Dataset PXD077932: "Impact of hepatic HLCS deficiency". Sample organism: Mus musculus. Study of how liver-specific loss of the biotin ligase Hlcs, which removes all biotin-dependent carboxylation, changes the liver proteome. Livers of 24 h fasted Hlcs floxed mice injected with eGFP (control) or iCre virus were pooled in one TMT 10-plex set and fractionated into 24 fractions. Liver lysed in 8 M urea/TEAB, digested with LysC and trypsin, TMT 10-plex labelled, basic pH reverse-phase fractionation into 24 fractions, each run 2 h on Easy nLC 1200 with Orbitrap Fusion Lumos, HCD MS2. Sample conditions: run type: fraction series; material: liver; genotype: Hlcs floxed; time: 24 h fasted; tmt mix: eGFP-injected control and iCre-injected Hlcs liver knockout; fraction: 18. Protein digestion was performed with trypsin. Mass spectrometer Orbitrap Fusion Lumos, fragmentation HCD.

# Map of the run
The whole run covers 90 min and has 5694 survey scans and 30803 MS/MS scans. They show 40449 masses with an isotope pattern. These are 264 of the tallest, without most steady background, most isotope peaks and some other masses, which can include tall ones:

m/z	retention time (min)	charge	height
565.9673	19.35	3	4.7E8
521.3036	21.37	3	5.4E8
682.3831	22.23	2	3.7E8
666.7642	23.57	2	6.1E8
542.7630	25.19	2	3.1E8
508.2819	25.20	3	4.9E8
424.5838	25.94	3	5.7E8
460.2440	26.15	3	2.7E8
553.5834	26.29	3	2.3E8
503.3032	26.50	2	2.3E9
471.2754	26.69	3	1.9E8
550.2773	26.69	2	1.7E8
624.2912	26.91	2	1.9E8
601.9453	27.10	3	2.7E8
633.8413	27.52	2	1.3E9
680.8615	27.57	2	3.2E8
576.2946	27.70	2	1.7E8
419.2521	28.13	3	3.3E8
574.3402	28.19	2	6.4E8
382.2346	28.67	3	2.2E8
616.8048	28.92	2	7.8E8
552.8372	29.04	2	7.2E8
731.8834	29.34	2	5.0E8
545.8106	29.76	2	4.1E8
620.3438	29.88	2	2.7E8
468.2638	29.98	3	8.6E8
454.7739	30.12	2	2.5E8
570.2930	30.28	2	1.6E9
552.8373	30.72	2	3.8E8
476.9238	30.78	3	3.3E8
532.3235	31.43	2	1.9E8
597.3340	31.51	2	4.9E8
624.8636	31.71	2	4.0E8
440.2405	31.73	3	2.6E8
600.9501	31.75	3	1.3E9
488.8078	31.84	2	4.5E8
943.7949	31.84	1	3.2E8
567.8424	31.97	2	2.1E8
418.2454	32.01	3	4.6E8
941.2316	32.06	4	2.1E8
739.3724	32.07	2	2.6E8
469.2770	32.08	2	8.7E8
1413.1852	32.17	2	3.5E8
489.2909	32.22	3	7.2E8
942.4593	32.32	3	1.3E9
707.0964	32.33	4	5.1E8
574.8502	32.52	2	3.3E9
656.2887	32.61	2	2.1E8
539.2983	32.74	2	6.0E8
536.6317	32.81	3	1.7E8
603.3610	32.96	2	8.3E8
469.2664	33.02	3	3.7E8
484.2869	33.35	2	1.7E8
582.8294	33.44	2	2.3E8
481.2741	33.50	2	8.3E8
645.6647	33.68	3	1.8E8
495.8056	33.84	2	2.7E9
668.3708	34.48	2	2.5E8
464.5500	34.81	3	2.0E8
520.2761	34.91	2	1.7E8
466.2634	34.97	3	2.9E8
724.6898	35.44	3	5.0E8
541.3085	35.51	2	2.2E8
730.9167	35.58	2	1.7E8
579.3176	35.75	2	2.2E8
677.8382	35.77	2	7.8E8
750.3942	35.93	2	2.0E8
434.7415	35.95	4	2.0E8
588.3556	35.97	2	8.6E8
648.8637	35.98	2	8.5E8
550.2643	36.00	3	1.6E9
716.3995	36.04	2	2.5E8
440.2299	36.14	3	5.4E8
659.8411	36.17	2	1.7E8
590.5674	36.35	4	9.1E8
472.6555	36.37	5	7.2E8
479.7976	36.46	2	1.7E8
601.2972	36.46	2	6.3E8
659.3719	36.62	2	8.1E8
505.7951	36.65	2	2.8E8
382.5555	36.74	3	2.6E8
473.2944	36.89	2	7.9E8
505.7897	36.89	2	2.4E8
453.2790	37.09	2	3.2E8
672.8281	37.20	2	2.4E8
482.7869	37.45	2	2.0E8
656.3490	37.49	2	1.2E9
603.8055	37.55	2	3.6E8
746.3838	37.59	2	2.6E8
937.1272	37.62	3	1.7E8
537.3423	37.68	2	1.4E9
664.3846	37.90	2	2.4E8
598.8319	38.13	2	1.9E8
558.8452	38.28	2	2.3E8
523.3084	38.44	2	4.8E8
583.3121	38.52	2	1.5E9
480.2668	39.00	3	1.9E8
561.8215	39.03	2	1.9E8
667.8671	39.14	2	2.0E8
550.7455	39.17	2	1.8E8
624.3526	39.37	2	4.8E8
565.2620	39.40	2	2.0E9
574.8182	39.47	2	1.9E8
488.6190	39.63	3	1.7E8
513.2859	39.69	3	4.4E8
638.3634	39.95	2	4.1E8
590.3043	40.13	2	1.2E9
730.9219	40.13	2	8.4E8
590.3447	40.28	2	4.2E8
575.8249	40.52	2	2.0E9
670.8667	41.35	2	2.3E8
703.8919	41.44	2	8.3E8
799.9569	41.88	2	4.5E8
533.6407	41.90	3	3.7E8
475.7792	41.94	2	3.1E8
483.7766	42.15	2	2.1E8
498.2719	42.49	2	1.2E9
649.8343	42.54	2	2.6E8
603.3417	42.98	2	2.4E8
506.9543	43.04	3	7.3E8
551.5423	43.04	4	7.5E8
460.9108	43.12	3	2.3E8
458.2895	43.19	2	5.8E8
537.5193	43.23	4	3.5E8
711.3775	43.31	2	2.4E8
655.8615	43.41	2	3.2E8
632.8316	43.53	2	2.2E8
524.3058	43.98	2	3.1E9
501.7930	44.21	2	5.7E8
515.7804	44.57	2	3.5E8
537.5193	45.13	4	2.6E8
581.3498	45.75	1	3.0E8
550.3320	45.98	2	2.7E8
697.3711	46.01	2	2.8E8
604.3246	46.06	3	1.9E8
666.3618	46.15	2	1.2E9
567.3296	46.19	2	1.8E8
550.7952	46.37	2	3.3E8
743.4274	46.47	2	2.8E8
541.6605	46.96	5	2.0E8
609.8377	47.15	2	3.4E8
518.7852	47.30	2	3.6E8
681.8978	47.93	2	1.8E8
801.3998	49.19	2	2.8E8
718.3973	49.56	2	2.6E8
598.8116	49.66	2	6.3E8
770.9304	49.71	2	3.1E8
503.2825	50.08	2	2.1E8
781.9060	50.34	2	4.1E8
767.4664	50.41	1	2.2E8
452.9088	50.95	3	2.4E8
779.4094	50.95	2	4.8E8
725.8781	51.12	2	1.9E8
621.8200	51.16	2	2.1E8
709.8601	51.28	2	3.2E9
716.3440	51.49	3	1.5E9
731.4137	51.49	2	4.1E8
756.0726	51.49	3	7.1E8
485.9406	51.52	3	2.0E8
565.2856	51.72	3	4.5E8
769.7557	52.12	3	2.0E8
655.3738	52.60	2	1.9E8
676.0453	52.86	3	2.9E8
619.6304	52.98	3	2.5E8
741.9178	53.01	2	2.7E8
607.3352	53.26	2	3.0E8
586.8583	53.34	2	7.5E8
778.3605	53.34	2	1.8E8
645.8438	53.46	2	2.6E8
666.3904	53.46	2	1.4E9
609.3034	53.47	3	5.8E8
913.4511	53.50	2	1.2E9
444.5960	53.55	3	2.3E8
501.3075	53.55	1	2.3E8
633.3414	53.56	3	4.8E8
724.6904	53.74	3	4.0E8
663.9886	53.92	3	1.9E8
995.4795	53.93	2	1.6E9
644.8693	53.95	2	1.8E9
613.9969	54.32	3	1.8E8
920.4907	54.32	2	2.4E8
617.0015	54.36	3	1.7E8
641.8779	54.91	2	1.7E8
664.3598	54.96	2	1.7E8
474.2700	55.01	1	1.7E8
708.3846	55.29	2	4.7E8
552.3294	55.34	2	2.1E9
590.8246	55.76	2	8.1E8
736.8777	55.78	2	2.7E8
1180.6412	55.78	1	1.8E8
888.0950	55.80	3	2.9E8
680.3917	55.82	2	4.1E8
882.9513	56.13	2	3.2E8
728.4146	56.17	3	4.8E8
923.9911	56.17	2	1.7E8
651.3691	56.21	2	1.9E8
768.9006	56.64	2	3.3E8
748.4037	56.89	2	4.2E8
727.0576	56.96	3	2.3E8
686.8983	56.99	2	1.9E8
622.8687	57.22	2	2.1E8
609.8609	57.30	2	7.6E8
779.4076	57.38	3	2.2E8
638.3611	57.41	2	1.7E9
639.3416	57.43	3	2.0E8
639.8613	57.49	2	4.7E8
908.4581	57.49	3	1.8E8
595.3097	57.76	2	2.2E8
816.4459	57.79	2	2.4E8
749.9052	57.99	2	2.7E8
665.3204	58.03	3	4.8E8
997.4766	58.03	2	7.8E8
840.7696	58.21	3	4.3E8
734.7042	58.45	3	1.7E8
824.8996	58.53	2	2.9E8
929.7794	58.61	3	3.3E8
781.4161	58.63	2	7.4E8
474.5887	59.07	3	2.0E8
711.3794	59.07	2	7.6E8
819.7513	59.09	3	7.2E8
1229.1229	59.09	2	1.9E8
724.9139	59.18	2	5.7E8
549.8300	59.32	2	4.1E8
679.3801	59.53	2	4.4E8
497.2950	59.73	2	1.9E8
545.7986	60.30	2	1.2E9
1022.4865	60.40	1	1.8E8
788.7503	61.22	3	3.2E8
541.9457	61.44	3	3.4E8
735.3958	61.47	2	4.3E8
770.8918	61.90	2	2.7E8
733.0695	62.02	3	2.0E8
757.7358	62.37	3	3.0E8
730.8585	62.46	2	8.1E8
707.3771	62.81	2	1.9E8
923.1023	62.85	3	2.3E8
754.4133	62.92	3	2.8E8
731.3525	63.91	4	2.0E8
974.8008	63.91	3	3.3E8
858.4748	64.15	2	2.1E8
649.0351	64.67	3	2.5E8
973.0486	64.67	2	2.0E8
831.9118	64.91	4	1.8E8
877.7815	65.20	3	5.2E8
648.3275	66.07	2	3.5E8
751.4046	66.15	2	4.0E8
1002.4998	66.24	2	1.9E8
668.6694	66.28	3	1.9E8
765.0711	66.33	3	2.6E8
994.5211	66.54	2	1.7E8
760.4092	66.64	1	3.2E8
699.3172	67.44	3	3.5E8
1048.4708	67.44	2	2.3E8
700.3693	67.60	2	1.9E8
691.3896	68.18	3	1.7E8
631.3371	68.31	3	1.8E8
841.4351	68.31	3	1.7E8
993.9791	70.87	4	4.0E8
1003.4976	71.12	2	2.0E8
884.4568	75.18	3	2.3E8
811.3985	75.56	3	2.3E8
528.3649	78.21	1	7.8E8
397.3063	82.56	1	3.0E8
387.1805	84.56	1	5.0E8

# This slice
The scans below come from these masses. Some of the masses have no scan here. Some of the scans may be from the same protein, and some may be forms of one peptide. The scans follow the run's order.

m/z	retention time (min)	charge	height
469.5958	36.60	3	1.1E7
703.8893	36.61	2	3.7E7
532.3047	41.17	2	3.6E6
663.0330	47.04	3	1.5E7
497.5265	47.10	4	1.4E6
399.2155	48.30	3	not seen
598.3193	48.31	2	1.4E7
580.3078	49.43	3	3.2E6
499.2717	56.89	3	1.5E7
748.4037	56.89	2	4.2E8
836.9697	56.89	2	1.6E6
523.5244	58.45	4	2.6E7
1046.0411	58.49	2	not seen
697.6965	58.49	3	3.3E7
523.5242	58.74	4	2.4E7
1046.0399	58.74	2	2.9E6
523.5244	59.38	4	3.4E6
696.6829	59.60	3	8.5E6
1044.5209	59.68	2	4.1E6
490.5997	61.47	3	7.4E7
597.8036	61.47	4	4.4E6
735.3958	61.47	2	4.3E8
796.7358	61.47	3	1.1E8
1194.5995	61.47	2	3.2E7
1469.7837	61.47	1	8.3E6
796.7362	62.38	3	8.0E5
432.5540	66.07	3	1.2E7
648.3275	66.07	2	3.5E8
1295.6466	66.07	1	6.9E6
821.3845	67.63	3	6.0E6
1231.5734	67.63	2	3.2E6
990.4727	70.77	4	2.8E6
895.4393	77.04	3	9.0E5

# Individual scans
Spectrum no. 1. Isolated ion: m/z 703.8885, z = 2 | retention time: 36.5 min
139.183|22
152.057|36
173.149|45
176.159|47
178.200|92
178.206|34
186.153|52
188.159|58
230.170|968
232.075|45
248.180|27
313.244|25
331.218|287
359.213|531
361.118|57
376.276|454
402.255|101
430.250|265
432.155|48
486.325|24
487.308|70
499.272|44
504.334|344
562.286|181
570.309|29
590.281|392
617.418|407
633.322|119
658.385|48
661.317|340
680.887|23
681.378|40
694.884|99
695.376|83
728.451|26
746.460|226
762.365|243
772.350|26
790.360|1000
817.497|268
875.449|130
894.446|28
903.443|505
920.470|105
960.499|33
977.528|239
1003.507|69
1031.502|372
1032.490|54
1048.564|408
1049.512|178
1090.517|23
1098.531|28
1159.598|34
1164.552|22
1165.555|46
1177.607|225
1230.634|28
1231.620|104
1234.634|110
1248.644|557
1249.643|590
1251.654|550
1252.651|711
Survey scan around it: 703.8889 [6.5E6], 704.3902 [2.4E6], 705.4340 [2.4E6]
Ranked matches:
  (+229.16)-EAC(+57.02)AELQK(+229.16)	99%
Explained peaks:
y1 +K(+229.16): 376.276
y2 +Q: 504.334
y3 +L: 617.418
y4 +E: 746.460
y5 +A: 817.497
y6 +C(+57.02): 977.528
y7 +A: 1048.564
b1 +(+229.16)-E: 359.213
b2 +A: 430.250
b3 +C(+57.02): 590.281
b4 +A: 661.317
b5 +E: 790.360
b6 +L: 903.443
b7 +Q: 1031.502
y2-H2O: 486.325
y2-NH3: 487.308
y4-H2O: 728.451
y6-NH3: 960.499
b5-H2O: 772.350
a1: 331.218
a2: 402.255
a3: 562.286
a4: 633.322
a5: 762.365
a6: 875.449
a7: 1003.507
prec-H2O 2+: 694.884
prec-NH3 2+: 695.376
int(AC(+57.02)): 232.075
int(C(+57.02)AE): 361.118
int(AC(+57.02)AE): 432.155
cleaved tag: 230.170

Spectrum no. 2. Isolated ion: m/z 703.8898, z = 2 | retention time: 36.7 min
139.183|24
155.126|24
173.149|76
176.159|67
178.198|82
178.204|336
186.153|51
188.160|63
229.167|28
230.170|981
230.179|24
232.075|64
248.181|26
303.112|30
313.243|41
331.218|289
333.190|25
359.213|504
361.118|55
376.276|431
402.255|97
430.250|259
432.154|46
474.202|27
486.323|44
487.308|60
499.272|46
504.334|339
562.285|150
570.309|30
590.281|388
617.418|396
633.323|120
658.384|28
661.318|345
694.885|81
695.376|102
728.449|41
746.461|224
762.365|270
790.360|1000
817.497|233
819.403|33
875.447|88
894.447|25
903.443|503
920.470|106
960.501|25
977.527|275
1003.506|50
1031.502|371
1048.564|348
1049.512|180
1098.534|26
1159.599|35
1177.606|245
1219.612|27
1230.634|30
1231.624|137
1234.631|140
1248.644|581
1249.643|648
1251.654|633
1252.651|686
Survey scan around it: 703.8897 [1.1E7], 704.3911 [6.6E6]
Same precursor as scan 1 and at about the same time. Recurring here: scan 1's b7, y1, y2, y3, y4, y5, y6 and y7.
Ranked matches:
  (+229.16)-EAC(+57.02)AELQK(+229.16)	99%
Explained peaks:
y1 +K(+229.16): 376.276
y2 +Q: 504.334
y3 +L: 617.418
y4 +E: 746.461
y5 +A: 817.497
y6 +C(+57.02): 977.527
y7 +A: 1048.564
b1 +(+229.16)-E: 359.213
b2 +A: 430.250
b3 +C(+57.02): 590.281
b4 +A: 661.318
b5 +E: 790.360
b6 +L: 903.443
b7 +Q: 1031.502
y2-H2O: 486.323
y2-NH3: 487.308
y4-H2O: 728.449
y6-NH3: 960.501
a1: 331.218
a2: 402.255
a3: 562.285
a4: 633.323
a5: 762.365
a6: 875.447
a7: 1003.506
prec-H2O 2+: 694.885
prec-NH3 2+: 695.376
int(AC(+57.02)): 232.075
int(AC(+57.02)A): 303.112
int(C(+57.02)AE): 361.118
int(AC(+57.02)AE): 432.154
int(C(+57.02)AEL): 474.202
cleaved tag: 230.170

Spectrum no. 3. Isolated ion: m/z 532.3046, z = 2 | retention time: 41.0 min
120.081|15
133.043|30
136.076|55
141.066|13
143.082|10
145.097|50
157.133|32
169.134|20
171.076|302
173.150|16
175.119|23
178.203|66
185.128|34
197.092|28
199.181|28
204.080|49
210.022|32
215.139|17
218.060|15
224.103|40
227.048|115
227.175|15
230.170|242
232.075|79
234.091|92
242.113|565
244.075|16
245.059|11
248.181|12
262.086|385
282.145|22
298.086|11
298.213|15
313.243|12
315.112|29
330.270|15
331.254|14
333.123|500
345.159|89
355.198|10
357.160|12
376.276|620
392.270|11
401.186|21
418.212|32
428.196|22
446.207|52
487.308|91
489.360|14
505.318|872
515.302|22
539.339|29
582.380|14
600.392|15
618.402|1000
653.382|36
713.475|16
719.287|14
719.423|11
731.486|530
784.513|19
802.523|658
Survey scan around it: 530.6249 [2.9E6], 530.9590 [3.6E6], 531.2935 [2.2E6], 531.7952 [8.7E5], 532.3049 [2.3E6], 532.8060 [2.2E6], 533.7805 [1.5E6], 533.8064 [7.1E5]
Ranked matches:
  TC(+57.02)ALLEK(+229.16)	99%
Explained peaks:
y1 +K(+229.16): 376.276
y2 +E: 505.318
y3 +L: 618.402
y4 +L: 731.486
y5 +A: 802.523
b2 +TC(+57.02): 262.086
b3 +A: 333.123
b4 +L: 446.207
y2-H2O: 487.308
y3-H2O: 600.392
y4-H2O: 713.475
y5-H2O: 784.513
b2-H2O: 244.075
b3-H2O: 315.112
b4-H2O: 428.196
a2: 234.091
a4: 418.212
int(AL-CO): 157.133
int(AL): 185.128
int(LL-CO): 199.181
int(C(+57.02)A-CO): 204.080
int(LL): 227.175
int(C(+57.02)A): 232.075
int(ALL): 298.213
int(C(+57.02)AL): 345.159
imm. C(cam): 133.043
cleaved tag: 230.170

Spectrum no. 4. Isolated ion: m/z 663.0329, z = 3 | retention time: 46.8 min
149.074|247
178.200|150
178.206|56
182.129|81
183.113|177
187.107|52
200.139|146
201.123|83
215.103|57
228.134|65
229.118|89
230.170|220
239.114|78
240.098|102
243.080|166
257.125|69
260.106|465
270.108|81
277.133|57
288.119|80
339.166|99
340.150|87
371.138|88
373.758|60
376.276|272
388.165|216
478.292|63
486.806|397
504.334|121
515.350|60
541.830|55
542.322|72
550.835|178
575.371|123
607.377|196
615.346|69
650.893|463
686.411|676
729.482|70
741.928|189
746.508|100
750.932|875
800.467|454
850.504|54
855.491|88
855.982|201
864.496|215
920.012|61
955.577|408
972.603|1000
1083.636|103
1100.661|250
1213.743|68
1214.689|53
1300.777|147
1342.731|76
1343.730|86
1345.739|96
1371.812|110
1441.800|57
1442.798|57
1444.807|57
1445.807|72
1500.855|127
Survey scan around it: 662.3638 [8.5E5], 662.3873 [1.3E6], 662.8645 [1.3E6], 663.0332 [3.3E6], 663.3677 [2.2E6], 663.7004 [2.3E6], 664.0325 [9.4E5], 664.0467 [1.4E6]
Ranked matches:
  MQQVEASLQPETLRK(+229.16)	99%
Explained peaks:
y1 +K(+229.16): 376.276
y4 +TLR: 746.508
y4 2+: 373.758
y6 +PE: 972.603
y6 2+: 486.806
y7 +Q: 1100.661
y7 2+: 550.835
y8 +L: 1213.743
y8 2+: 607.377
y9 +S: 1300.777
y9 2+: 650.893
y10 +A: 1371.812
y10 2+: 686.411
y11 +E: 1500.855
y11 2+: 750.932
y12 2+ +V: 800.467
y13 2+ +Q: 864.496
b2 +MQ: 260.106
b3 +Q: 388.165
y2-NH3: 515.350
y4-NH3: 729.482
y6-NH3: 955.577
y6-NH3 2+: 478.292
y7-NH3: 1083.636
y7-H2O 2+: 541.830
y7-NH3 2+: 542.322
y11-H2O 2+: 741.928
y13-H2O 2+: 855.491
y13-NH3 2+: 855.982
y14-NH3 2+: 920.012
b2-NH3: 243.080
b3-NH3: 371.138
int(SL-H2O): 183.113
int(QV-CO): 200.139
int(SL): 201.123
int(QV): 228.134
int(VE): 229.118
int(QQ): 257.125
int(EAS-H2O): 270.108
int(EAS): 288.119
cleaved tag: 230.170

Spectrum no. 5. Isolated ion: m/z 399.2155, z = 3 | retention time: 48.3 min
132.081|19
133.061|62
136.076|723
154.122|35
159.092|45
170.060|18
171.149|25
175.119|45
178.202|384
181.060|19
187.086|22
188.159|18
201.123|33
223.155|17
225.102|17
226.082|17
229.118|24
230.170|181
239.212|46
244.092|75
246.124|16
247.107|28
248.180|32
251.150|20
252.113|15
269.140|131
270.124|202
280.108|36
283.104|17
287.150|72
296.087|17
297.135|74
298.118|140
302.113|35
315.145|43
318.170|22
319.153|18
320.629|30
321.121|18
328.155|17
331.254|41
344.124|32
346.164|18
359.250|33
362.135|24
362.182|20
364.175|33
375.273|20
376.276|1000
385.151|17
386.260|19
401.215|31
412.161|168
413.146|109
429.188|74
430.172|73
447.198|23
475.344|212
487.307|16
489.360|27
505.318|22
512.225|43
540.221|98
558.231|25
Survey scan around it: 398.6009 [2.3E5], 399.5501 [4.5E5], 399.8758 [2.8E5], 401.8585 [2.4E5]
Ranked matches:
  QWDQYVK(+229.16)	98%
Explained peaks:
y1 +K(+229.16): 376.276
y2 +V: 475.344
b2 +QW: 315.145
b3 +D: 430.172
b4 +Q: 558.231
y1-NH3: 359.250
b2-H2O: 297.135
b2-NH3: 298.118
b3-H2O: 412.161
b3-NH3: 413.146
b4-H2O: 540.221
a2: 287.150
int(DQ): 244.092
int(WD): 302.113
imm. Y: 136.076
imm. W: 159.092
cleaved tag: 230.170

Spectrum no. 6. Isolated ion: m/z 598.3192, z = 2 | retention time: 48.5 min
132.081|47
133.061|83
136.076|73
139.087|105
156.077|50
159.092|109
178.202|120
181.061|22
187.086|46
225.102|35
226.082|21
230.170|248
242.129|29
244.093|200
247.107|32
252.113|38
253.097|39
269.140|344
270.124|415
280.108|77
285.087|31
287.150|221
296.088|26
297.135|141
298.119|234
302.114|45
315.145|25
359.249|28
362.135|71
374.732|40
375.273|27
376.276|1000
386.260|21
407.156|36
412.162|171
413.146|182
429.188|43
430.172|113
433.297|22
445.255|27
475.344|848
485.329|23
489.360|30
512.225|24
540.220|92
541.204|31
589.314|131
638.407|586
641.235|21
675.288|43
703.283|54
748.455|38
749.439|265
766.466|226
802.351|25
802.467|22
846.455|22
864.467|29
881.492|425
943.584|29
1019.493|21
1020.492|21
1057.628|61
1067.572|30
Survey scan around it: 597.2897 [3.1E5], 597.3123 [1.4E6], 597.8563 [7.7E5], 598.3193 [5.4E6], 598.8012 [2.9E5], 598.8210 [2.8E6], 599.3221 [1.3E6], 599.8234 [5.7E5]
The same neutral mass as scan 5, at another charge and at about the same time. Shared peaks include scan 5's b2, b3, y1 and y2.
Ranked matches:
  QWDQYVK(+229.16)	99%
Explained peaks:
y1 +K(+229.16): 376.276
y2 +V: 475.344
y3 +Y: 638.407
y4 +Q: 766.466
y5 +D: 881.492
y6 +W: 1067.572
b2 +QW: 315.145
b3 +D: 430.172
y1-NH3: 359.249
y4-H2O: 748.455
y4-NH3: 749.439
y5-NH3: 864.467
b2-H2O: 297.135
b2-NH3: 298.119
b3-H2O: 412.162
b3-NH3: 413.146
b4-H2O: 540.220
b4-NH3: 541.204
b5-H2O: 703.283
b6-H2O: 802.351
a2: 287.150
prec-H2O 2+: 589.314
int(DQ): 244.093
int(WD): 302.114
int(DQY): 407.156
imm. Y: 136.076
imm. W: 159.092
cleaved tag: 230.170

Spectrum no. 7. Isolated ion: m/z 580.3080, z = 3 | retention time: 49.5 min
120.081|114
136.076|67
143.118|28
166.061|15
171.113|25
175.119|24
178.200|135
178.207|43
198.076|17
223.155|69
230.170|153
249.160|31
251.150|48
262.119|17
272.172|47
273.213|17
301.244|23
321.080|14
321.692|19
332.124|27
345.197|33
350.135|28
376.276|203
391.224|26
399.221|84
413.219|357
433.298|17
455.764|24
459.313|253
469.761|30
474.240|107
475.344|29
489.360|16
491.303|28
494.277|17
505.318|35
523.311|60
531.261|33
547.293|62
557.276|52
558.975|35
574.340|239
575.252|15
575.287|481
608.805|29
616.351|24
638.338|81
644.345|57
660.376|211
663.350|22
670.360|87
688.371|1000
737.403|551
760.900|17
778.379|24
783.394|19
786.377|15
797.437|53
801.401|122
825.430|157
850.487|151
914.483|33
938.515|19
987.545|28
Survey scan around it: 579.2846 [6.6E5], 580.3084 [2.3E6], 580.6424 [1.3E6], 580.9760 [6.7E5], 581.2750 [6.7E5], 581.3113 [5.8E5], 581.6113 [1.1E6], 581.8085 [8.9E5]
Ranked matches:
  (+229.16)-DETIHIYDM(+15.99)K(+229.16)	99%
Explained peaks:
y1 +K(+229.16): 376.276
y2 +M(+15.99): 523.311
y3 +D: 638.338
y4 +Y: 801.401
y5 +I: 914.483
b1 +(+229.16)-D: 345.197
b2 +E: 474.240
b3 +T: 575.287
b4 +I: 688.371
b5 +H: 825.430
b5 2+: 413.219
b6 +I: 938.515
b6 2+: 469.761
b8 2+ +YD: 608.805
y2-CH4SO: 459.313
y3-CH4SO: 574.340
y4-CH4SO: 737.403
y4-H2O: 783.394
y5-CH4SO: 850.487
y6-CH4SO: 987.545
b3-H2O: 557.276
b4-H2O: 670.360
a3: 547.293
a4: 660.376
a5: 797.437
prec-CH4SO 3+: 558.975
int(IH-CO): 223.155
int(IH): 251.150
imm. Y: 136.076
cleaved tag: 230.170

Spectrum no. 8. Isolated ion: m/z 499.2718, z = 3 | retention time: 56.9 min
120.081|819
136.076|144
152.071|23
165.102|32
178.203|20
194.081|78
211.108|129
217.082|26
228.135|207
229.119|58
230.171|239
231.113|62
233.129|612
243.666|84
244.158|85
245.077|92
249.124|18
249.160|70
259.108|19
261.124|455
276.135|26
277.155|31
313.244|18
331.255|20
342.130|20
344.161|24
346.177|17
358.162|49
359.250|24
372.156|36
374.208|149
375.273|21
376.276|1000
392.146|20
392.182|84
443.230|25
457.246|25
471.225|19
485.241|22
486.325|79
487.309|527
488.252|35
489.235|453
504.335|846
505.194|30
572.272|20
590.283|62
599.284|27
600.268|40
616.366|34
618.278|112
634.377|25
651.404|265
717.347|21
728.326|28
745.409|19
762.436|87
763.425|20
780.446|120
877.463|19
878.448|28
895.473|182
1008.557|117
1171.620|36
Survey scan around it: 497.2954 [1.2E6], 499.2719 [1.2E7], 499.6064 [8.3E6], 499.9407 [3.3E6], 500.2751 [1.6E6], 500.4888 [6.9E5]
Ranked matches:
  VQPYLDEFQK(+229.16)	99%
Explained peaks:
y1 +K(+229.16): 376.276
y2 +Q: 504.335
y3 +F: 651.404
y4 +E: 780.446
y5 +D: 895.473
y6 +L: 1008.557
y7 +Y: 1171.620
b2 +VQ: 228.135
b4 +PY: 488.252
y1-NH3: 359.250
y2-H2O: 486.325
y2-NH3: 487.309
y2-NH3 2+: 244.158
y3-NH3: 634.377
y4-H2O: 762.436
y4-NH3: 763.425
y5-H2O: 877.463
y5-NH3: 878.448
b2-NH3: 211.108
b4-NH3: 471.225
int(DE-CO): 217.082
int(LD): 229.119
int(PY-CO): 233.129
int(DE): 245.077
int(YL-CO): 249.160
int(PY): 261.124
int(FQ): 276.135
int(YL): 277.155
int(LDE): 358.162
int(PYL): 374.208
int(DEF): 392.146
int(YLD): 392.182
int(PYLD): 489.235
int(PYLDE): 618.278
imm. F: 120.081
imm. Y: 136.076
cleaved tag: 230.171

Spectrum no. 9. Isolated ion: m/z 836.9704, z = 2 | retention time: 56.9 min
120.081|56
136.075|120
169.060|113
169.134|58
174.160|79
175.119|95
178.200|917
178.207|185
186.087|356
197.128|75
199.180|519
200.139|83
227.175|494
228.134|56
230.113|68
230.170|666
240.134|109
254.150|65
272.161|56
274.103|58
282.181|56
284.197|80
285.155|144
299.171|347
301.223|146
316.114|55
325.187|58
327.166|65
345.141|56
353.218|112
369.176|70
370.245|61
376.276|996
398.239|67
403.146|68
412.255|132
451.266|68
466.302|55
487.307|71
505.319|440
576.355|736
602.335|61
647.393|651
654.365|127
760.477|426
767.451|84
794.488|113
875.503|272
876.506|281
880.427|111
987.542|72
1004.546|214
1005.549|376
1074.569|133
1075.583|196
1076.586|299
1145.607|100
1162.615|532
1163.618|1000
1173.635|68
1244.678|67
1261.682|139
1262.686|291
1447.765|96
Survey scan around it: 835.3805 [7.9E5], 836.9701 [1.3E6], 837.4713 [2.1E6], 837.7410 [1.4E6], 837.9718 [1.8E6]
Ranked matches:
  LLGQVSAEDLAAEK(+229.16)	99%
Explained peaks:
y1 +K(+229.16): 376.276
y2 +E: 505.319
y3 +A: 576.355
y4 +A: 647.393
y5 +L: 760.477
y6 +D: 875.503
y7 +E: 1004.546
y8 +A: 1075.583
y9 +S: 1162.615
y10 +V: 1261.682
b2 +LL: 227.175
b3 +G: 284.197
b4 +Q: 412.255
y2-H2O: 487.307
a2: 199.180
int(GQ): 186.087
int(QV-CO): 200.139
int(QV): 228.134
int(GQV): 285.155
int(LGQ): 299.171
int(AED): 316.114
int(LGQV): 398.239
int(SAED): 403.146
cleaved tag: 230.170
y6 iso1: 876.506

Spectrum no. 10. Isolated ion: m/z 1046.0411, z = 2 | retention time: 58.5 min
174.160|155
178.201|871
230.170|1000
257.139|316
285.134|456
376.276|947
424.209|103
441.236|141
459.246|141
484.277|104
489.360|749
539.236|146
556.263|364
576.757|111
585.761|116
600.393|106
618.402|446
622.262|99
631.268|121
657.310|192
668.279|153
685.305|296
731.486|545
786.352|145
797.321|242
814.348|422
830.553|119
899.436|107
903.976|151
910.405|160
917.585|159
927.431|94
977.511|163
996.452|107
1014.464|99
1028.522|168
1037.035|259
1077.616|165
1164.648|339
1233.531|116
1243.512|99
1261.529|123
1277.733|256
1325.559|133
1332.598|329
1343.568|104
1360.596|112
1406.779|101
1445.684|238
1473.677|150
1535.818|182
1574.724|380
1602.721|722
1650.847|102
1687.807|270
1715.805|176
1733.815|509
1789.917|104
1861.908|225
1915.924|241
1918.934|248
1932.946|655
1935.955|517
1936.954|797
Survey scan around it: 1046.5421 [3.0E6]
Ranked matches:
  HFRDEELSC(+57.02)SVLELK(+229.16)	99%
Explained peaks:
y1 +K(+229.16): 376.276
y2 +L: 489.360
y3 +E: 618.402
y4 +L: 731.486
y5 +V: 830.553
y6 +S: 917.585
y7 +C(+57.02): 1077.616
y8 +S: 1164.648
y9 +L: 1277.733
y10 +E: 1406.779
y11 +E: 1535.818
y12 +D: 1650.847
y13 2+ +R: 903.976
y14 2+ +F: 977.511
b2 +HF: 285.134
b3 +R: 441.236
b4 +D: 556.263
b5 +E: 685.305
b6 +E: 814.348
b7 +L: 927.431
b8 +S: 1014.464
b10 +C(+57.02)S: 1261.529
b10 2+: 631.268
b11 +V: 1360.596
b12 +L: 1473.677
b13 +E: 1602.721
b14 +L: 1715.805
y3-H2O: 600.393
y13-NH3: 1789.917
b3-NH3: 424.209
b4-NH3: 539.236
b5-NH3: 668.279
b6-NH3: 797.321
b7-NH3: 910.405
b8-H2O: 996.452
b10-H2O: 1243.512
b10-H2O 2+: 622.262
b11-NH3: 1343.568
a2: 257.139
a5: 657.310
a6: 786.352
a7: 899.436
a10: 1233.531
a11: 1332.598
a12: 1445.684
a13: 1574.724
a14: 1687.807
prec-H2O 2+: 1037.035
cleaved tag: 230.170

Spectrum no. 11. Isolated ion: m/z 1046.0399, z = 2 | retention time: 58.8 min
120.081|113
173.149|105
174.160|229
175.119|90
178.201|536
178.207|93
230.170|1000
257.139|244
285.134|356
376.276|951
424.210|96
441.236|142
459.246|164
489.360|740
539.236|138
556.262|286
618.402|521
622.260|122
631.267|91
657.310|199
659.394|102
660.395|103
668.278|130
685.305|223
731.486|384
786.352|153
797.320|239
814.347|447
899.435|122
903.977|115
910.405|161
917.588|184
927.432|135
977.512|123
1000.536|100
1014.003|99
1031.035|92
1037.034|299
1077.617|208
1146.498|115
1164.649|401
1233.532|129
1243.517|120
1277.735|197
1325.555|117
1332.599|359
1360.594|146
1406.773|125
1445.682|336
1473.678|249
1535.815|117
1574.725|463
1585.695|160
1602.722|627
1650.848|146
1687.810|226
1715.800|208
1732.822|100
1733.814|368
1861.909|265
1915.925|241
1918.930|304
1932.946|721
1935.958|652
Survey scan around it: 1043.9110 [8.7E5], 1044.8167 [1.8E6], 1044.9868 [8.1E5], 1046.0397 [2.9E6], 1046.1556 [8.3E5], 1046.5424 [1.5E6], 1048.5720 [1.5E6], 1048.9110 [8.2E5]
Same precursor as scan 10 and at about the same time. Shared peaks include scan 10's y7, y8, y9, y10, y11, y12, y13 2+ and y14 2+.
Ranked matches:
  HFRDEELSC(+57.02)SVLELK(+229.16)	99%
Explained peaks:
y1 +K(+229.16): 376.276
y2 +L: 489.360
y3 +E: 618.402
y4 +L: 731.486
y6 +SV: 917.588
y7 +C(+57.02): 1077.617
y8 +S: 1164.649
y9 +L: 1277.735
y10 +E: 1406.773
y11 +E: 1535.815
y12 +D: 1650.848
y13 2+ +R: 903.977
y14 2+ +F: 977.512
b2 +HF: 285.134
b3 +R: 441.236
b4 +D: 556.262
b5 +E: 685.305
b6 +E: 814.347
b7 +L: 927.432
b10 2+ +SC(+57.02)S: 631.267
b11 +V: 1360.594
b12 +L: 1473.678
b13 +E: 1602.722
b14 +L: 1715.800
b3-NH3: 424.210
b4-NH3: 539.236
b5-NH3: 668.278
b6-NH3: 797.320
b7-NH3: 910.405
b10-H2O: 1243.517
b10-H2O 2+: 622.260
b13-NH3: 1585.695
a2: 257.139
a5: 657.310
a6: 786.352
a7: 899.435
a11: 1332.599
a12: 1445.682
a13: 1574.725
a14: 1687.810
prec-H2O 2+: 1037.034
imm. F: 120.081
cleaved tag: 230.170

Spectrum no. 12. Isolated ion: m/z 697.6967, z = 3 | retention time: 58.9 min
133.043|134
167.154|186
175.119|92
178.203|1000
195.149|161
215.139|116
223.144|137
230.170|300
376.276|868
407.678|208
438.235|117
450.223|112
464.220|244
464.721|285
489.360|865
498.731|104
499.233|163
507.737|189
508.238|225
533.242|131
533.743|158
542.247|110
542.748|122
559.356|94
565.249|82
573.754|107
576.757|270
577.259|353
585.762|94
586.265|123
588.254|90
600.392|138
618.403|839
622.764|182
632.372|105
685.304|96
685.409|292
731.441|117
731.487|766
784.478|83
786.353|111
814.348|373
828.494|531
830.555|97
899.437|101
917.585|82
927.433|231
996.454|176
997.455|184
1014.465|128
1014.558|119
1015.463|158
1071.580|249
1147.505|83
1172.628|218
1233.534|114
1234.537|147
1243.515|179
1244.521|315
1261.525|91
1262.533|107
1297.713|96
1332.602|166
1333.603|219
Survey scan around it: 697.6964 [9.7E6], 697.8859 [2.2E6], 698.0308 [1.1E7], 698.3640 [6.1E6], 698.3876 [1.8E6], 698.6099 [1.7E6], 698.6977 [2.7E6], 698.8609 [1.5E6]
The same neutral mass as scan 10, in a different charge state and at about the same time. Shared peaks include scan 10's b8, b10, y1, y2, y3, y4, y5 and y6.
Ranked matches:
  HFRDEELSC(+57.02)SVLELK(+229.16)	99%
Explained peaks:
y1 +K(+229.16): 376.276
y2 +L: 489.360
y3 +E: 618.403
y4 +L: 731.487
y5 +V: 830.555
y6 +S: 917.585
b5: 685.304
b6 +E: 814.348
b6 2+: 407.678
b7 +L: 927.433
b7 2+: 464.220
b8 +S: 1014.465
b8 2+: 507.737
b10 +C(+57.02)S: 1261.525
y3-H2O: 600.392
b8-H2O: 996.454
b8-H2O 2+: 498.731
b10-H2O: 1243.515
a6: 786.353
a7: 899.437
a10: 1233.534
imm. C(cam): 133.043
cleaved tag: 230.170
b7 2+ iso1: 464.721
b8 2+ iso1: 508.238
b8-H2O iso1: 997.455
b8 iso1: 1015.463
a10 iso1: 1234.537
b10 iso1: 1262.533

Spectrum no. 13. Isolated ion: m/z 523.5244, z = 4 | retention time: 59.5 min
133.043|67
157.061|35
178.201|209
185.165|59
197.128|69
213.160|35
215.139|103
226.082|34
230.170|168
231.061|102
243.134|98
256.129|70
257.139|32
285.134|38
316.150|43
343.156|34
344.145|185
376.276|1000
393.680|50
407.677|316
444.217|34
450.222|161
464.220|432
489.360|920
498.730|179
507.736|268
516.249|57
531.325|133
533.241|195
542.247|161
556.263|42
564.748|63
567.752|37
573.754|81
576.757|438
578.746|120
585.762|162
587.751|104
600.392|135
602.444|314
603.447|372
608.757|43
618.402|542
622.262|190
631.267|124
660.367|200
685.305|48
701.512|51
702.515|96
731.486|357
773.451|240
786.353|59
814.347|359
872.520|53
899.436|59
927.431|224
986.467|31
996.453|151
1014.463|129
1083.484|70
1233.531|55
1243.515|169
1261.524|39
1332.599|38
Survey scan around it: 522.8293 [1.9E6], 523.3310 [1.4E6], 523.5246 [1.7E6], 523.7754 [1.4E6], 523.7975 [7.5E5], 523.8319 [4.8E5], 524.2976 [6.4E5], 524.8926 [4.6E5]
The same neutral mass as scan 12, at another charge. The peaks in common include scan 12's b7 2+, b8, b8 2+, b10, y1, y2, y3 and y4.
Ranked matches:
  HFRDEELSC(+57.02)SVLELK(+229.16)	99%
Explained peaks:
y1 +K(+229.16): 376.276
y2 +L: 489.360
y3 +E: 618.402
y4 +L: 731.486
b2 +HF: 285.134
b4 +RD: 556.263
b5 +E: 685.305
b5 2+: 343.156
b6 +E: 814.347
b6 2+: 407.677
b7 +L: 927.431
b7 2+: 464.220
b8 +S: 1014.463
b8 2+: 507.736
b9 2+ +C(+57.02): 587.751
b10 +S: 1261.524
b10 2+: 631.267
y3-H2O: 600.392
b8-H2O: 996.453
b8-H2O 2+: 498.730
b9-H2O 2+: 578.746
b10-H2O: 1243.515
b10-H2O 2+: 622.262
a2: 257.139
a6: 786.353
a7: 899.436
a8: 986.467
a10: 1233.531
int(VL-CO): 185.165
int(VL): 213.160
int(EL-CO): 215.139
int(EL): 243.134
imm. C(cam): 133.043
cleaved tag: 230.170

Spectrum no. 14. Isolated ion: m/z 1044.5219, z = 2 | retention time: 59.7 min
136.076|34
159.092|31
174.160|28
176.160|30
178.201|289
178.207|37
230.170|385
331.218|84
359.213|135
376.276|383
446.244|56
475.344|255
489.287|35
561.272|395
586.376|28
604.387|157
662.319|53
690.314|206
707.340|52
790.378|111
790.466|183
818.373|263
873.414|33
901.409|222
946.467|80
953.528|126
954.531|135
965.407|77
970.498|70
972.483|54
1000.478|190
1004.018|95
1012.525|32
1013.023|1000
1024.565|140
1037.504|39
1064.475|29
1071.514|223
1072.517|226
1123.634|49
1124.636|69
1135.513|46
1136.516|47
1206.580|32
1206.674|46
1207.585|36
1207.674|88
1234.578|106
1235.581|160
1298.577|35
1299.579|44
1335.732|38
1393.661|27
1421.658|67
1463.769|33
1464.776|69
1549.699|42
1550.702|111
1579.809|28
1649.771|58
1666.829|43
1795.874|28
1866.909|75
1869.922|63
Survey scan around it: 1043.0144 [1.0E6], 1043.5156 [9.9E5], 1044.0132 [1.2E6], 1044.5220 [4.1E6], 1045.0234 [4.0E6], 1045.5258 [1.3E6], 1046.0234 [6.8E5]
Ranked matches:
  (+229.16)-ESDEQM(+15.99)VAYWEVK(+229.16)	99%
Explained peaks:
y1 +K(+229.16): 376.276
y2 +V: 475.344
y3 +E: 604.387
y4 +W: 790.466
y5 +Y: 953.528
y6 +A: 1024.565
y7 +V: 1123.634
b1 +(+229.16)-E: 359.213
b2 +S: 446.244
b3 +D: 561.272
b4 +E: 690.314
b5 +Q: 818.373
b6 +M(+15.99): 965.407
b7 +V: 1064.475
b8 +A: 1135.513
b9 +Y: 1298.577
y3-H2O: 586.376
y8-CH4SO: 1206.674
y10-CH4SO: 1463.769
b6-CH4SO: 901.409
b7-CH4SO: 1000.478
b8-CH4SO: 1071.514
b9-CH4SO: 1234.578
b11-CH4SO: 1549.699
a1: 331.218
a4: 662.319
a5: 790.378
prec-CH4SO 2+: 1012.525
imm. Y: 136.076
imm. W: 159.092
cleaved tag: 230.170
y5 iso1: 954.531
b8-CH4SO iso1: 1072.517
y7 iso1: 1124.636
b8 iso1: 1136.516
b9-CH4SO iso1: 1235.581
b9 iso1: 1299.579

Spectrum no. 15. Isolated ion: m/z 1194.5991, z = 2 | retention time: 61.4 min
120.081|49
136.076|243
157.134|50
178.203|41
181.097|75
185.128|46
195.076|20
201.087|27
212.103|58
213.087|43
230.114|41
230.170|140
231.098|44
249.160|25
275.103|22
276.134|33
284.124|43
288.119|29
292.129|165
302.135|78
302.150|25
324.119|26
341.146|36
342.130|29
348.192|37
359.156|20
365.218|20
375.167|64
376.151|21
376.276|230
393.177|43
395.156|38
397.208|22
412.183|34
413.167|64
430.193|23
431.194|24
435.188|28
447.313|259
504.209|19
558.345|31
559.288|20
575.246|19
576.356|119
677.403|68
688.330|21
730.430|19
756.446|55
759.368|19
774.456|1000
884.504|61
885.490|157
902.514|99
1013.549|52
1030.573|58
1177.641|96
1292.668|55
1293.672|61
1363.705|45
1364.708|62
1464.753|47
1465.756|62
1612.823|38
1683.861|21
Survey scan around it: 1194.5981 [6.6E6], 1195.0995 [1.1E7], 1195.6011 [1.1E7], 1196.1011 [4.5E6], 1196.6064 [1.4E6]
Ranked matches:
  ALYQTEAFTADFQQPTEAK(+229.16)	99%
Explained peaks:
y1 +K(+229.16): 376.276
y2 +A: 447.313
y3 +E: 576.356
y4 +T: 677.403
y5 +P: 774.456
y6 +Q: 902.514
y7 +Q: 1030.573
y8 +F: 1177.641
y9 +D: 1292.668
y10 +A: 1363.705
y11 +T: 1464.753
b2 +AL: 185.128
b3 +Y: 348.192
y3-H2O: 558.345
y5-H2O: 756.446
y6-H2O: 884.504
y6-NH3: 885.490
y7-NH3: 1013.549
b5-H2O: 559.288
b6-H2O: 688.330
b7-H2O: 759.368
a2: 157.134
int(EA): 201.087
int(QT-H2O): 212.103
int(TE-H2O): 213.087
int(QT): 230.114
int(TE): 231.098
int(FQ): 276.134
int(TEA-H2O): 284.124
int(TAD): 288.119
int(YQ): 292.129
int(TEA): 302.135
int(QTE-H2O): 341.146
int(QTE): 359.156
int(YQT-H2O): 375.167
int(YQT): 393.177
int(QTEA): 430.193
int(FTAD): 435.188
imm. F: 120.081
imm. Y: 136.076
cleaved tag: 230.170
y9 iso1: 1293.672
y10 iso1: 1364.708
y11 iso1: 1465.756

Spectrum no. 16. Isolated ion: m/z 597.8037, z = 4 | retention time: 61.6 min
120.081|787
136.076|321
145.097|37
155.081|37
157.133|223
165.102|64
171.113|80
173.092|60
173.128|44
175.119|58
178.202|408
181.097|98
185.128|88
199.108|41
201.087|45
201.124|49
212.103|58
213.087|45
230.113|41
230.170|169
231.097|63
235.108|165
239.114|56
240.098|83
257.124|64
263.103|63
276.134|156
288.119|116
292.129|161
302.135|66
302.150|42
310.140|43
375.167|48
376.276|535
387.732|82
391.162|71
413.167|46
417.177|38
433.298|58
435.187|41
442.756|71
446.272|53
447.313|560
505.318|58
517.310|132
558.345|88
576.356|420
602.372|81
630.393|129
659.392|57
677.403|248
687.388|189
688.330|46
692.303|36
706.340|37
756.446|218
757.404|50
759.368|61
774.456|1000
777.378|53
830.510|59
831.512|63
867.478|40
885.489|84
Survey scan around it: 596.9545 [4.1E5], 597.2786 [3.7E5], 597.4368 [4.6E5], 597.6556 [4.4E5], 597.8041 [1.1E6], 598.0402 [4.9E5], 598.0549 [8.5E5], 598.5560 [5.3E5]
Same neutral mass as scan 15, at another charge and at about the same time. The peaks in common include that scan's b2, y1, y2, y3, y4 and y5.
Ranked matches:
  ALYQTEAFTADFQQPTEAK(+229.16)	90%
Explained peaks:
y1 +K(+229.16): 376.276
y2 +A: 447.313
y3 +E: 576.356
y4 +T: 677.403
y5 +P: 774.456
y5 2+: 387.732
b2 +AL: 185.128
b6: 706.340
b7 +A: 777.378
y3-H2O: 558.345
y4-H2O: 659.392
y5-H2O: 756.446
y6-NH3: 885.489
y6-H2O 2+: 442.756
b6-H2O: 688.330
b7-H2O: 759.368
a2: 157.133
int(TA-CO): 145.097
int(TA-H2O): 155.081
int(PT-CO): 171.113
int(TA): 173.092
int(PT-H2O): 181.097
int(PT): 199.108
int(EA): 201.087
int(QT-H2O): 212.103
int(TE-H2O): 213.087
int(QT): 230.113
int(TE): 231.097
int(DF-CO): 235.108
int(QQ): 257.124
int(DF): 263.103
int(FQ): 276.134
int(TAD): 288.119
int(YQ): 292.129
int(TEA): 302.135
int(DFQ): 391.162
int(FTAD): 435.187
imm. F: 120.081
imm. Y: 136.076
cleaved tag: 230.170

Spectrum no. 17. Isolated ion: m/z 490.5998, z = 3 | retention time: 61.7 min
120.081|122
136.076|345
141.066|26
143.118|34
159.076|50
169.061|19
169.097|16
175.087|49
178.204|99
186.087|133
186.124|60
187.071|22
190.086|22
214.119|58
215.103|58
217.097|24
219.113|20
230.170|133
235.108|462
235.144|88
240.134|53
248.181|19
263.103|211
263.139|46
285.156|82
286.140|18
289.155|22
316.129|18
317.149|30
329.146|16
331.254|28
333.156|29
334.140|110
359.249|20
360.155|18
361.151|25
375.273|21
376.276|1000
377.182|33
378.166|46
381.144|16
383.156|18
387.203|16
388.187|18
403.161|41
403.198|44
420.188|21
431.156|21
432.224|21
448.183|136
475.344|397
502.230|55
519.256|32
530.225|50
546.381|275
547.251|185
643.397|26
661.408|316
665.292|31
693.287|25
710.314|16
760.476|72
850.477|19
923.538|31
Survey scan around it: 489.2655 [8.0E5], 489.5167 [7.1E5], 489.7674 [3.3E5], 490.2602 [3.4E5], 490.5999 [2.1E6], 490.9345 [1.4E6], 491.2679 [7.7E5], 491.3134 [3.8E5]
Ranked matches:
  DFANVYVDAVK(+229.16)	99%
Explained peaks:
y1 +K(+229.16): 376.276
y2 +V: 475.344
y3 +A: 546.381
y4 +D: 661.408
y5 +V: 760.476
y6 +Y: 923.538
b2 +DF: 263.103
b3 +A: 334.140
b4 +N: 448.183
b5 +V: 547.251
b6 +Y: 710.314
y1-NH3: 359.249
y4-H2O: 643.397
b3-H2O: 316.129
b4-NH3: 431.156
b5-NH3: 530.225
b6-NH3: 693.287
a2: 235.108
a4: 420.188
a5: 519.256
int(DA-CO): 159.076
int(AN): 186.087
int(NV-CO): 186.124
int(DA): 187.071
int(NV): 214.119
int(VD): 215.103
int(FA): 219.113
int(VY-CO): 235.144
int(VY): 263.139
int(ANV): 285.156
int(VDA): 286.140
int(FAN): 333.156
int(NVY): 377.182
int(YVD): 378.166
int(FANV): 432.224
imm. F: 120.081
imm. Y: 136.076
cleaved tag: 230.170

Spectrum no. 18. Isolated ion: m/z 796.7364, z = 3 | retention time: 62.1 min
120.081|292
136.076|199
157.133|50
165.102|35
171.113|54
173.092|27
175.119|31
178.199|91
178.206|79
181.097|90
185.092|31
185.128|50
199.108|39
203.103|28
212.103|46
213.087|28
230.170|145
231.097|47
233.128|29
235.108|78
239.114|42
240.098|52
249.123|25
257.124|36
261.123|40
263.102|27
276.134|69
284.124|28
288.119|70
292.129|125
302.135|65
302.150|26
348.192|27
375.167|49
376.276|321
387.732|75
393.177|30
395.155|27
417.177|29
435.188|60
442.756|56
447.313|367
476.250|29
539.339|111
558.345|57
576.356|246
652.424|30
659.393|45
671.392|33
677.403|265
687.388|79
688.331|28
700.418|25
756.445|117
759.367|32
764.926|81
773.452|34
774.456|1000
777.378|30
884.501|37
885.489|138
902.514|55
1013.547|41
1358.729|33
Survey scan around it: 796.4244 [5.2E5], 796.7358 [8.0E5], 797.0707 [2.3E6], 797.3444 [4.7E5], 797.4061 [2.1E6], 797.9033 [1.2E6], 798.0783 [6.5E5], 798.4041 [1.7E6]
Same neutral mass as scan 16, in a different charge state and at about the same time. Shared peaks include that scan's b2, b7, y1, y2, y3, y4, y5 and y5 2+.
Ranked matches:
  ALYQTEAFTADFQQPTEAK(+229.16)	99%
Explained peaks:
y1 +K(+229.16): 376.276
y2 +A: 447.313
y3 +E: 576.356
y4 +T: 677.403
y5 +P: 774.456
y5 2+: 387.732
y6 +Q: 902.514
b2 +AL: 185.128
b3 +Y: 348.192
b4 +Q: 476.250
b7 +TEA: 777.378
y3-H2O: 558.345
y4-H2O: 659.393
y5-H2O: 756.445
y6-H2O: 884.501
y6-NH3: 885.489
y6-H2O 2+: 442.756
y7-NH3: 1013.547
b6-H2O: 688.331
b7-H2O: 759.367
a2: 157.133
int(PT-CO): 171.113
int(TA): 173.092
int(PT-H2O): 181.097
int(PT): 199.108
int(TE-CO): 203.103
int(TE-H2O): 213.087
int(TE): 231.097
int(DF-CO): 235.108
int(FT): 249.123
int(QQ): 257.124
int(DF): 263.102
int(FQ): 276.134
int(TEA-H2O): 284.124
int(TAD): 288.119
int(YQ): 292.129
int(TEA): 302.135
int(YQT-H2O): 375.167
int(YQT): 393.177
int(FTAD): 435.188
imm. F: 120.081
imm. Y: 136.076
cleaved tag: 230.170

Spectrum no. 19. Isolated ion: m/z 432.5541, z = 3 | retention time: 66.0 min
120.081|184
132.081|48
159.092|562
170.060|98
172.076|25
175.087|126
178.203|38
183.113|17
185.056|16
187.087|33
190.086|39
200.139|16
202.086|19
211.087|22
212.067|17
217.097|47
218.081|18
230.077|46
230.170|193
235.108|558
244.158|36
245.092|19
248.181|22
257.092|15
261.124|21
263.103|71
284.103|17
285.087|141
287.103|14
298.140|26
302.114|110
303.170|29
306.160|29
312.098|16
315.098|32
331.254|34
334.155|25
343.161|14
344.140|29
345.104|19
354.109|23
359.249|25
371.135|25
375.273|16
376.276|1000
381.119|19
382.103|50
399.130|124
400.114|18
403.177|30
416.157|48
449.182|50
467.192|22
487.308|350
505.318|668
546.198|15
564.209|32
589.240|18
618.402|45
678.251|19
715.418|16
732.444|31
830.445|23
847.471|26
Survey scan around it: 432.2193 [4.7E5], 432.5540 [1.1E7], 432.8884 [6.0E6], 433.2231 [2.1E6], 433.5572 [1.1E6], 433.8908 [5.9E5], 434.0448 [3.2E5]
Ranked matches:
  DFWDNLEK(+229.16)	99%
Explained peaks:
y1 +K(+229.16): 376.276
y2 +E: 505.318
y3 +L: 618.402
y4 +N: 732.444
y5 +D: 847.471
b2 +DF: 263.103
b3 +W: 449.182
b4 +D: 564.209
b5 +N: 678.251
y1-NH3: 359.249
y2-H2O: 487.308
y2-H2O 2+: 244.158
y4-NH3: 715.418
y5-NH3: 830.445
b2-H2O: 245.092
b4-H2O: 546.198
a2: 235.108
int(DN): 230.077
int(WD): 302.114
int(FW-CO): 306.160
int(FW): 334.155
int(DNL): 343.161
int(WDN): 416.157
imm. F: 120.081
imm. W: 159.092
cleaved tag: 230.170

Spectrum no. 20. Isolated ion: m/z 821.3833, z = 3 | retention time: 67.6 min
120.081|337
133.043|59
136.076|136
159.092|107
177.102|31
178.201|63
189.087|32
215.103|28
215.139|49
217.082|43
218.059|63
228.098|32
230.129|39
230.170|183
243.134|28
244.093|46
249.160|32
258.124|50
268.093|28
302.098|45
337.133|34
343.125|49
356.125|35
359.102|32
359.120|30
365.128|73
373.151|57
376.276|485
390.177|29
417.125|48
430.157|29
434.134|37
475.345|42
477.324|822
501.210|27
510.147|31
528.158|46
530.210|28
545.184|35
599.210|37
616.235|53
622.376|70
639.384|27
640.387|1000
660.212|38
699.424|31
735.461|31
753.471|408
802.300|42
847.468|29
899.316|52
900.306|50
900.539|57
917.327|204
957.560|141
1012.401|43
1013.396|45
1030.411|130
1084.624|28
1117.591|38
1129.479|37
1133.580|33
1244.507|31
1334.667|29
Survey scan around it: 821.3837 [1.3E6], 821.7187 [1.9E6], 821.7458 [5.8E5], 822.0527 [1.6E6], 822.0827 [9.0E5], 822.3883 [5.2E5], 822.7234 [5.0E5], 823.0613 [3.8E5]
Ranked matches:
  WADQDGEDLVDTC(+57.02)GFLYTK(+229.16)	99%
Explained peaks:
y1 +K(+229.16): 376.276
y2 +T: 477.324
y3 +Y: 640.387
y4 +L: 753.471
y5 +F: 900.539
y6 +G: 957.560
y7 +C(+57.02): 1117.591
b2 +WA: 258.124
b3 +D: 373.151
b4 +Q: 501.210
b5 +D: 616.235
b7 +GE: 802.300
b8 +D: 917.327
b9 +L: 1030.411
b10 +V: 1129.479
b11 +D: 1244.507
y3-H2O: 622.376
y4-H2O: 735.461
b5-NH3: 599.210
b8-H2O: 899.316
b8-NH3: 900.306
b9-H2O: 1012.401
a2: 230.129
int(DT-CO): 189.087
int(VD): 215.103
int(DT): 217.082
int(C(+57.02)G): 218.059
int(DQ): 244.093
int(DGE): 302.098
int(DQD): 359.120
int(C(+57.02)GF): 365.128
int(DGED): 417.125
int(ADQD): 430.157
int(DTC(+57.02)G): 434.134
imm. F: 120.081
imm. C(cam): 133.043
imm. Y: 136.076
imm. W: 159.092
cleaved tag: 230.170
b9-H2O iso1: 1013.396

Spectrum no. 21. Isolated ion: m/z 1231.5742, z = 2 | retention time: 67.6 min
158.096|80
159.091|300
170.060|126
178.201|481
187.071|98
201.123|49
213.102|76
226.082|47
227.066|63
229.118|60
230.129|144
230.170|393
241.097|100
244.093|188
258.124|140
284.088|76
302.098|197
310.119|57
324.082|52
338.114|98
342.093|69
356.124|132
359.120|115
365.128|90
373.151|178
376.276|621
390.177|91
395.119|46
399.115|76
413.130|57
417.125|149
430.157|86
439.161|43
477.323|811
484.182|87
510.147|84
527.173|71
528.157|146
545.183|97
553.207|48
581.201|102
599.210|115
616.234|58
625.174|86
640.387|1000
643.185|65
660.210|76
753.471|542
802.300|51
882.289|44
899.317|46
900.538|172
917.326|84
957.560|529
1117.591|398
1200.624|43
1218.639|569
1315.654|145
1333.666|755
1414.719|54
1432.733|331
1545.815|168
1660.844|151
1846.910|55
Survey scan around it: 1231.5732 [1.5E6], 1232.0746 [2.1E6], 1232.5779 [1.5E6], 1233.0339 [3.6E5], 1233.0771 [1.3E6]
Same neutral mass as scan 20, at another charge and at about the same time. The peaks in common include that scan's b8, y1, y2, y3, y4, y5, y6 and y7.
Ranked matches:
  WADQDGEDLVDTC(+57.02)GFLYTK(+229.16)	99%
Explained peaks:
y1 +K(+229.16): 376.276
y2 +T: 477.323
y3 +Y: 640.387
y4 +L: 753.471
y5 +F: 900.538
y6 +G: 957.560
y7 +C(+57.02): 1117.591
y8 +T: 1218.639
y9 +D: 1333.666
y10 +V: 1432.733
y11 +L: 1545.815
y12 +D: 1660.844
y14 +GE: 1846.910
b2 +WA: 258.124
b3 +D: 373.151
b5 +QD: 616.234
b7 +GE: 802.300
b8 +D: 917.326
y8-H2O: 1200.624
y9-H2O: 1315.654
y10-H2O: 1414.719
b4-NH3: 484.182
b5-NH3: 599.210
b8-H2O: 899.317
a2: 230.129
int(AD): 187.071
int(DL-CO): 201.123
int(DL): 229.118
int(DQ): 244.093
int(DGE-H2O): 284.088
int(DGE): 302.098
int(DQD): 359.120
int(C(+57.02)GF): 365.128
int(DGED): 417.125
int(ADQD): 430.157
imm. W: 159.091
cleaved tag: 230.170

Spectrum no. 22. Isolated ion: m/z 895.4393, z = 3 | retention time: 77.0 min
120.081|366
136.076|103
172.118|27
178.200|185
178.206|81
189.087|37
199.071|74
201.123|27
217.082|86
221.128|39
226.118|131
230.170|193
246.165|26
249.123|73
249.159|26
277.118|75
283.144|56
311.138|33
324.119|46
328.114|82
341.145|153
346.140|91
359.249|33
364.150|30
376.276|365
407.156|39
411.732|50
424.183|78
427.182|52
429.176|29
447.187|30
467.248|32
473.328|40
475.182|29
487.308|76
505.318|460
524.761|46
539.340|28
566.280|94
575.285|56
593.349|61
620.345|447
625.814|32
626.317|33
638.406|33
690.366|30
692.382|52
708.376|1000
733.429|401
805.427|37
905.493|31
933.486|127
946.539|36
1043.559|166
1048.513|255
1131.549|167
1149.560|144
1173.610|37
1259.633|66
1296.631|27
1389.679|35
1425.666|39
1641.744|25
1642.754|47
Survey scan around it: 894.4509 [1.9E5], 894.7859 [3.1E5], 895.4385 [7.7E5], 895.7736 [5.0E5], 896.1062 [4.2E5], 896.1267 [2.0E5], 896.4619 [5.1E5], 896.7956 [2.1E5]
Ranked matches: unassigned

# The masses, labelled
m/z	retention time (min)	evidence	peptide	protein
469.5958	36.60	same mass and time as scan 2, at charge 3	(+229.16)-EAC(+57.02)AELQK(+229.16)	Pctp
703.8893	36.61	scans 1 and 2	(+229.16)-EAC(+57.02)AELQK(+229.16)	Pctp
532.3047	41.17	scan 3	TC(+57.02)ALLEK(+229.16)	Asph
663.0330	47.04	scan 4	MQQVEASLQPETLRK(+229.16)	Serpina3k (or a close relative)
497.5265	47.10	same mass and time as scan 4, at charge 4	MQQVEASLQPETLRK(+229.16)	Serpina3k (or a close relative)
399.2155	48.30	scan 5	QWDQYVK(+229.16)	Pctp
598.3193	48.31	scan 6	QWDQYVK(+229.16)	Pctp
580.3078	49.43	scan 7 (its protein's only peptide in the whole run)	(+229.16)-DETIHIYDM(+15.99)K(+229.16)	Pak1ip1 (rests on one peptide)
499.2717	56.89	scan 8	VQPYLDEFQK(+229.16)	Apoa1
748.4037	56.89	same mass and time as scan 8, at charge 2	VQPYLDEFQK(+229.16)	Apoa1
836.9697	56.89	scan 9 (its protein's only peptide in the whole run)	LLGQVSAEDLAAEK(+229.16)	Blvra (rests on one peptide)
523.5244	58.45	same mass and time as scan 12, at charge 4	HFRDEELSC(+57.02)SVLELK(+229.16)	Serpina3k (or a close relative)
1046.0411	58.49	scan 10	HFRDEELSC(+57.02)SVLELK(+229.16)	Serpina3k (or a close relative)
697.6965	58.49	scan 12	HFRDEELSC(+57.02)SVLELK(+229.16)	Serpina3k (or a close relative)
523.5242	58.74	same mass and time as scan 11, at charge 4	HFRDEELSC(+57.02)SVLELK(+229.16)	Serpina3k (or a close relative)
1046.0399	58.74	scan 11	HFRDEELSC(+57.02)SVLELK(+229.16)	Serpina3k (or a close relative)
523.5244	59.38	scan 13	HFRDEELSC(+57.02)SVLELK(+229.16)	Serpina3k (or a close relative)
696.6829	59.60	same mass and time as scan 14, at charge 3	(+229.16)-ESDEQM(+15.99)VAYWEVK(+229.16)	Pctp
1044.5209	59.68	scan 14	(+229.16)-ESDEQM(+15.99)VAYWEVK(+229.16)	Pctp
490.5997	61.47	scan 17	DFANVYVDAVK(+229.16)	Apoa1
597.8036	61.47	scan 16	ALYQTEAFTADFQQPTEAK(+229.16)	Serpina3k
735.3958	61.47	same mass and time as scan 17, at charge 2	DFANVYVDAVK(+229.16)	Apoa1
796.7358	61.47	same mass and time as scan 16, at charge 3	ALYQTEAFTADFQQPTEAK(+229.16)	Serpina3k
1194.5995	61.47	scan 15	ALYQTEAFTADFQQPTEAK(+229.16)	Serpina3k
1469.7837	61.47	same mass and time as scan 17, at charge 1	DFANVYVDAVK(+229.16)	Apoa1
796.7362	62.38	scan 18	ALYQTEAFTADFQQPTEAK(+229.16)	Serpina3k
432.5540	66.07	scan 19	DFWDNLEK(+229.16)	Apoa1
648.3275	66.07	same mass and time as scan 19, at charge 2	DFWDNLEK(+229.16)	Apoa1
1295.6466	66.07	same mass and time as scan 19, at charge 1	DFWDNLEK(+229.16)	Apoa1
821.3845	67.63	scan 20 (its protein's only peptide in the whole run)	WADQDGEDLVDTC(+57.02)GFLYTK(+229.16)	Cd302 (rests on one peptide)
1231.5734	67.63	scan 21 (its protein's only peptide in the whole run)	WADQDGEDLVDTC(+57.02)GFLYTK(+229.16)	Cd302 (rests on one peptide)
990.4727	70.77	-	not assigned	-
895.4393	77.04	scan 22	not assigned	-

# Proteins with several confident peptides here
- Scans 1, 2, 5, 6 and 14: 3 peptides of Phosphatidylcholine transfer protein (Pctp, P53808). These scans cover residues 15-22, 80-86 and 92-104 of its 214 residues.
- Scans 4, 10, 11, 12, 13, 15, 16 and 18: 3 peptides of Serine protease inhibitor A3K (Serpina3k, P07759). These scans cover residues 158-176, 252-266 and 283-297 of its 418 residues. 2 of the peptides could also come from a close relative.
- Scans 8, 17 and 19: 3 peptides of Apolipoprotein A-I (Apoa1, Q00623). These scans cover residues 36-46, 93-100 and 120-129 of its 264 residues.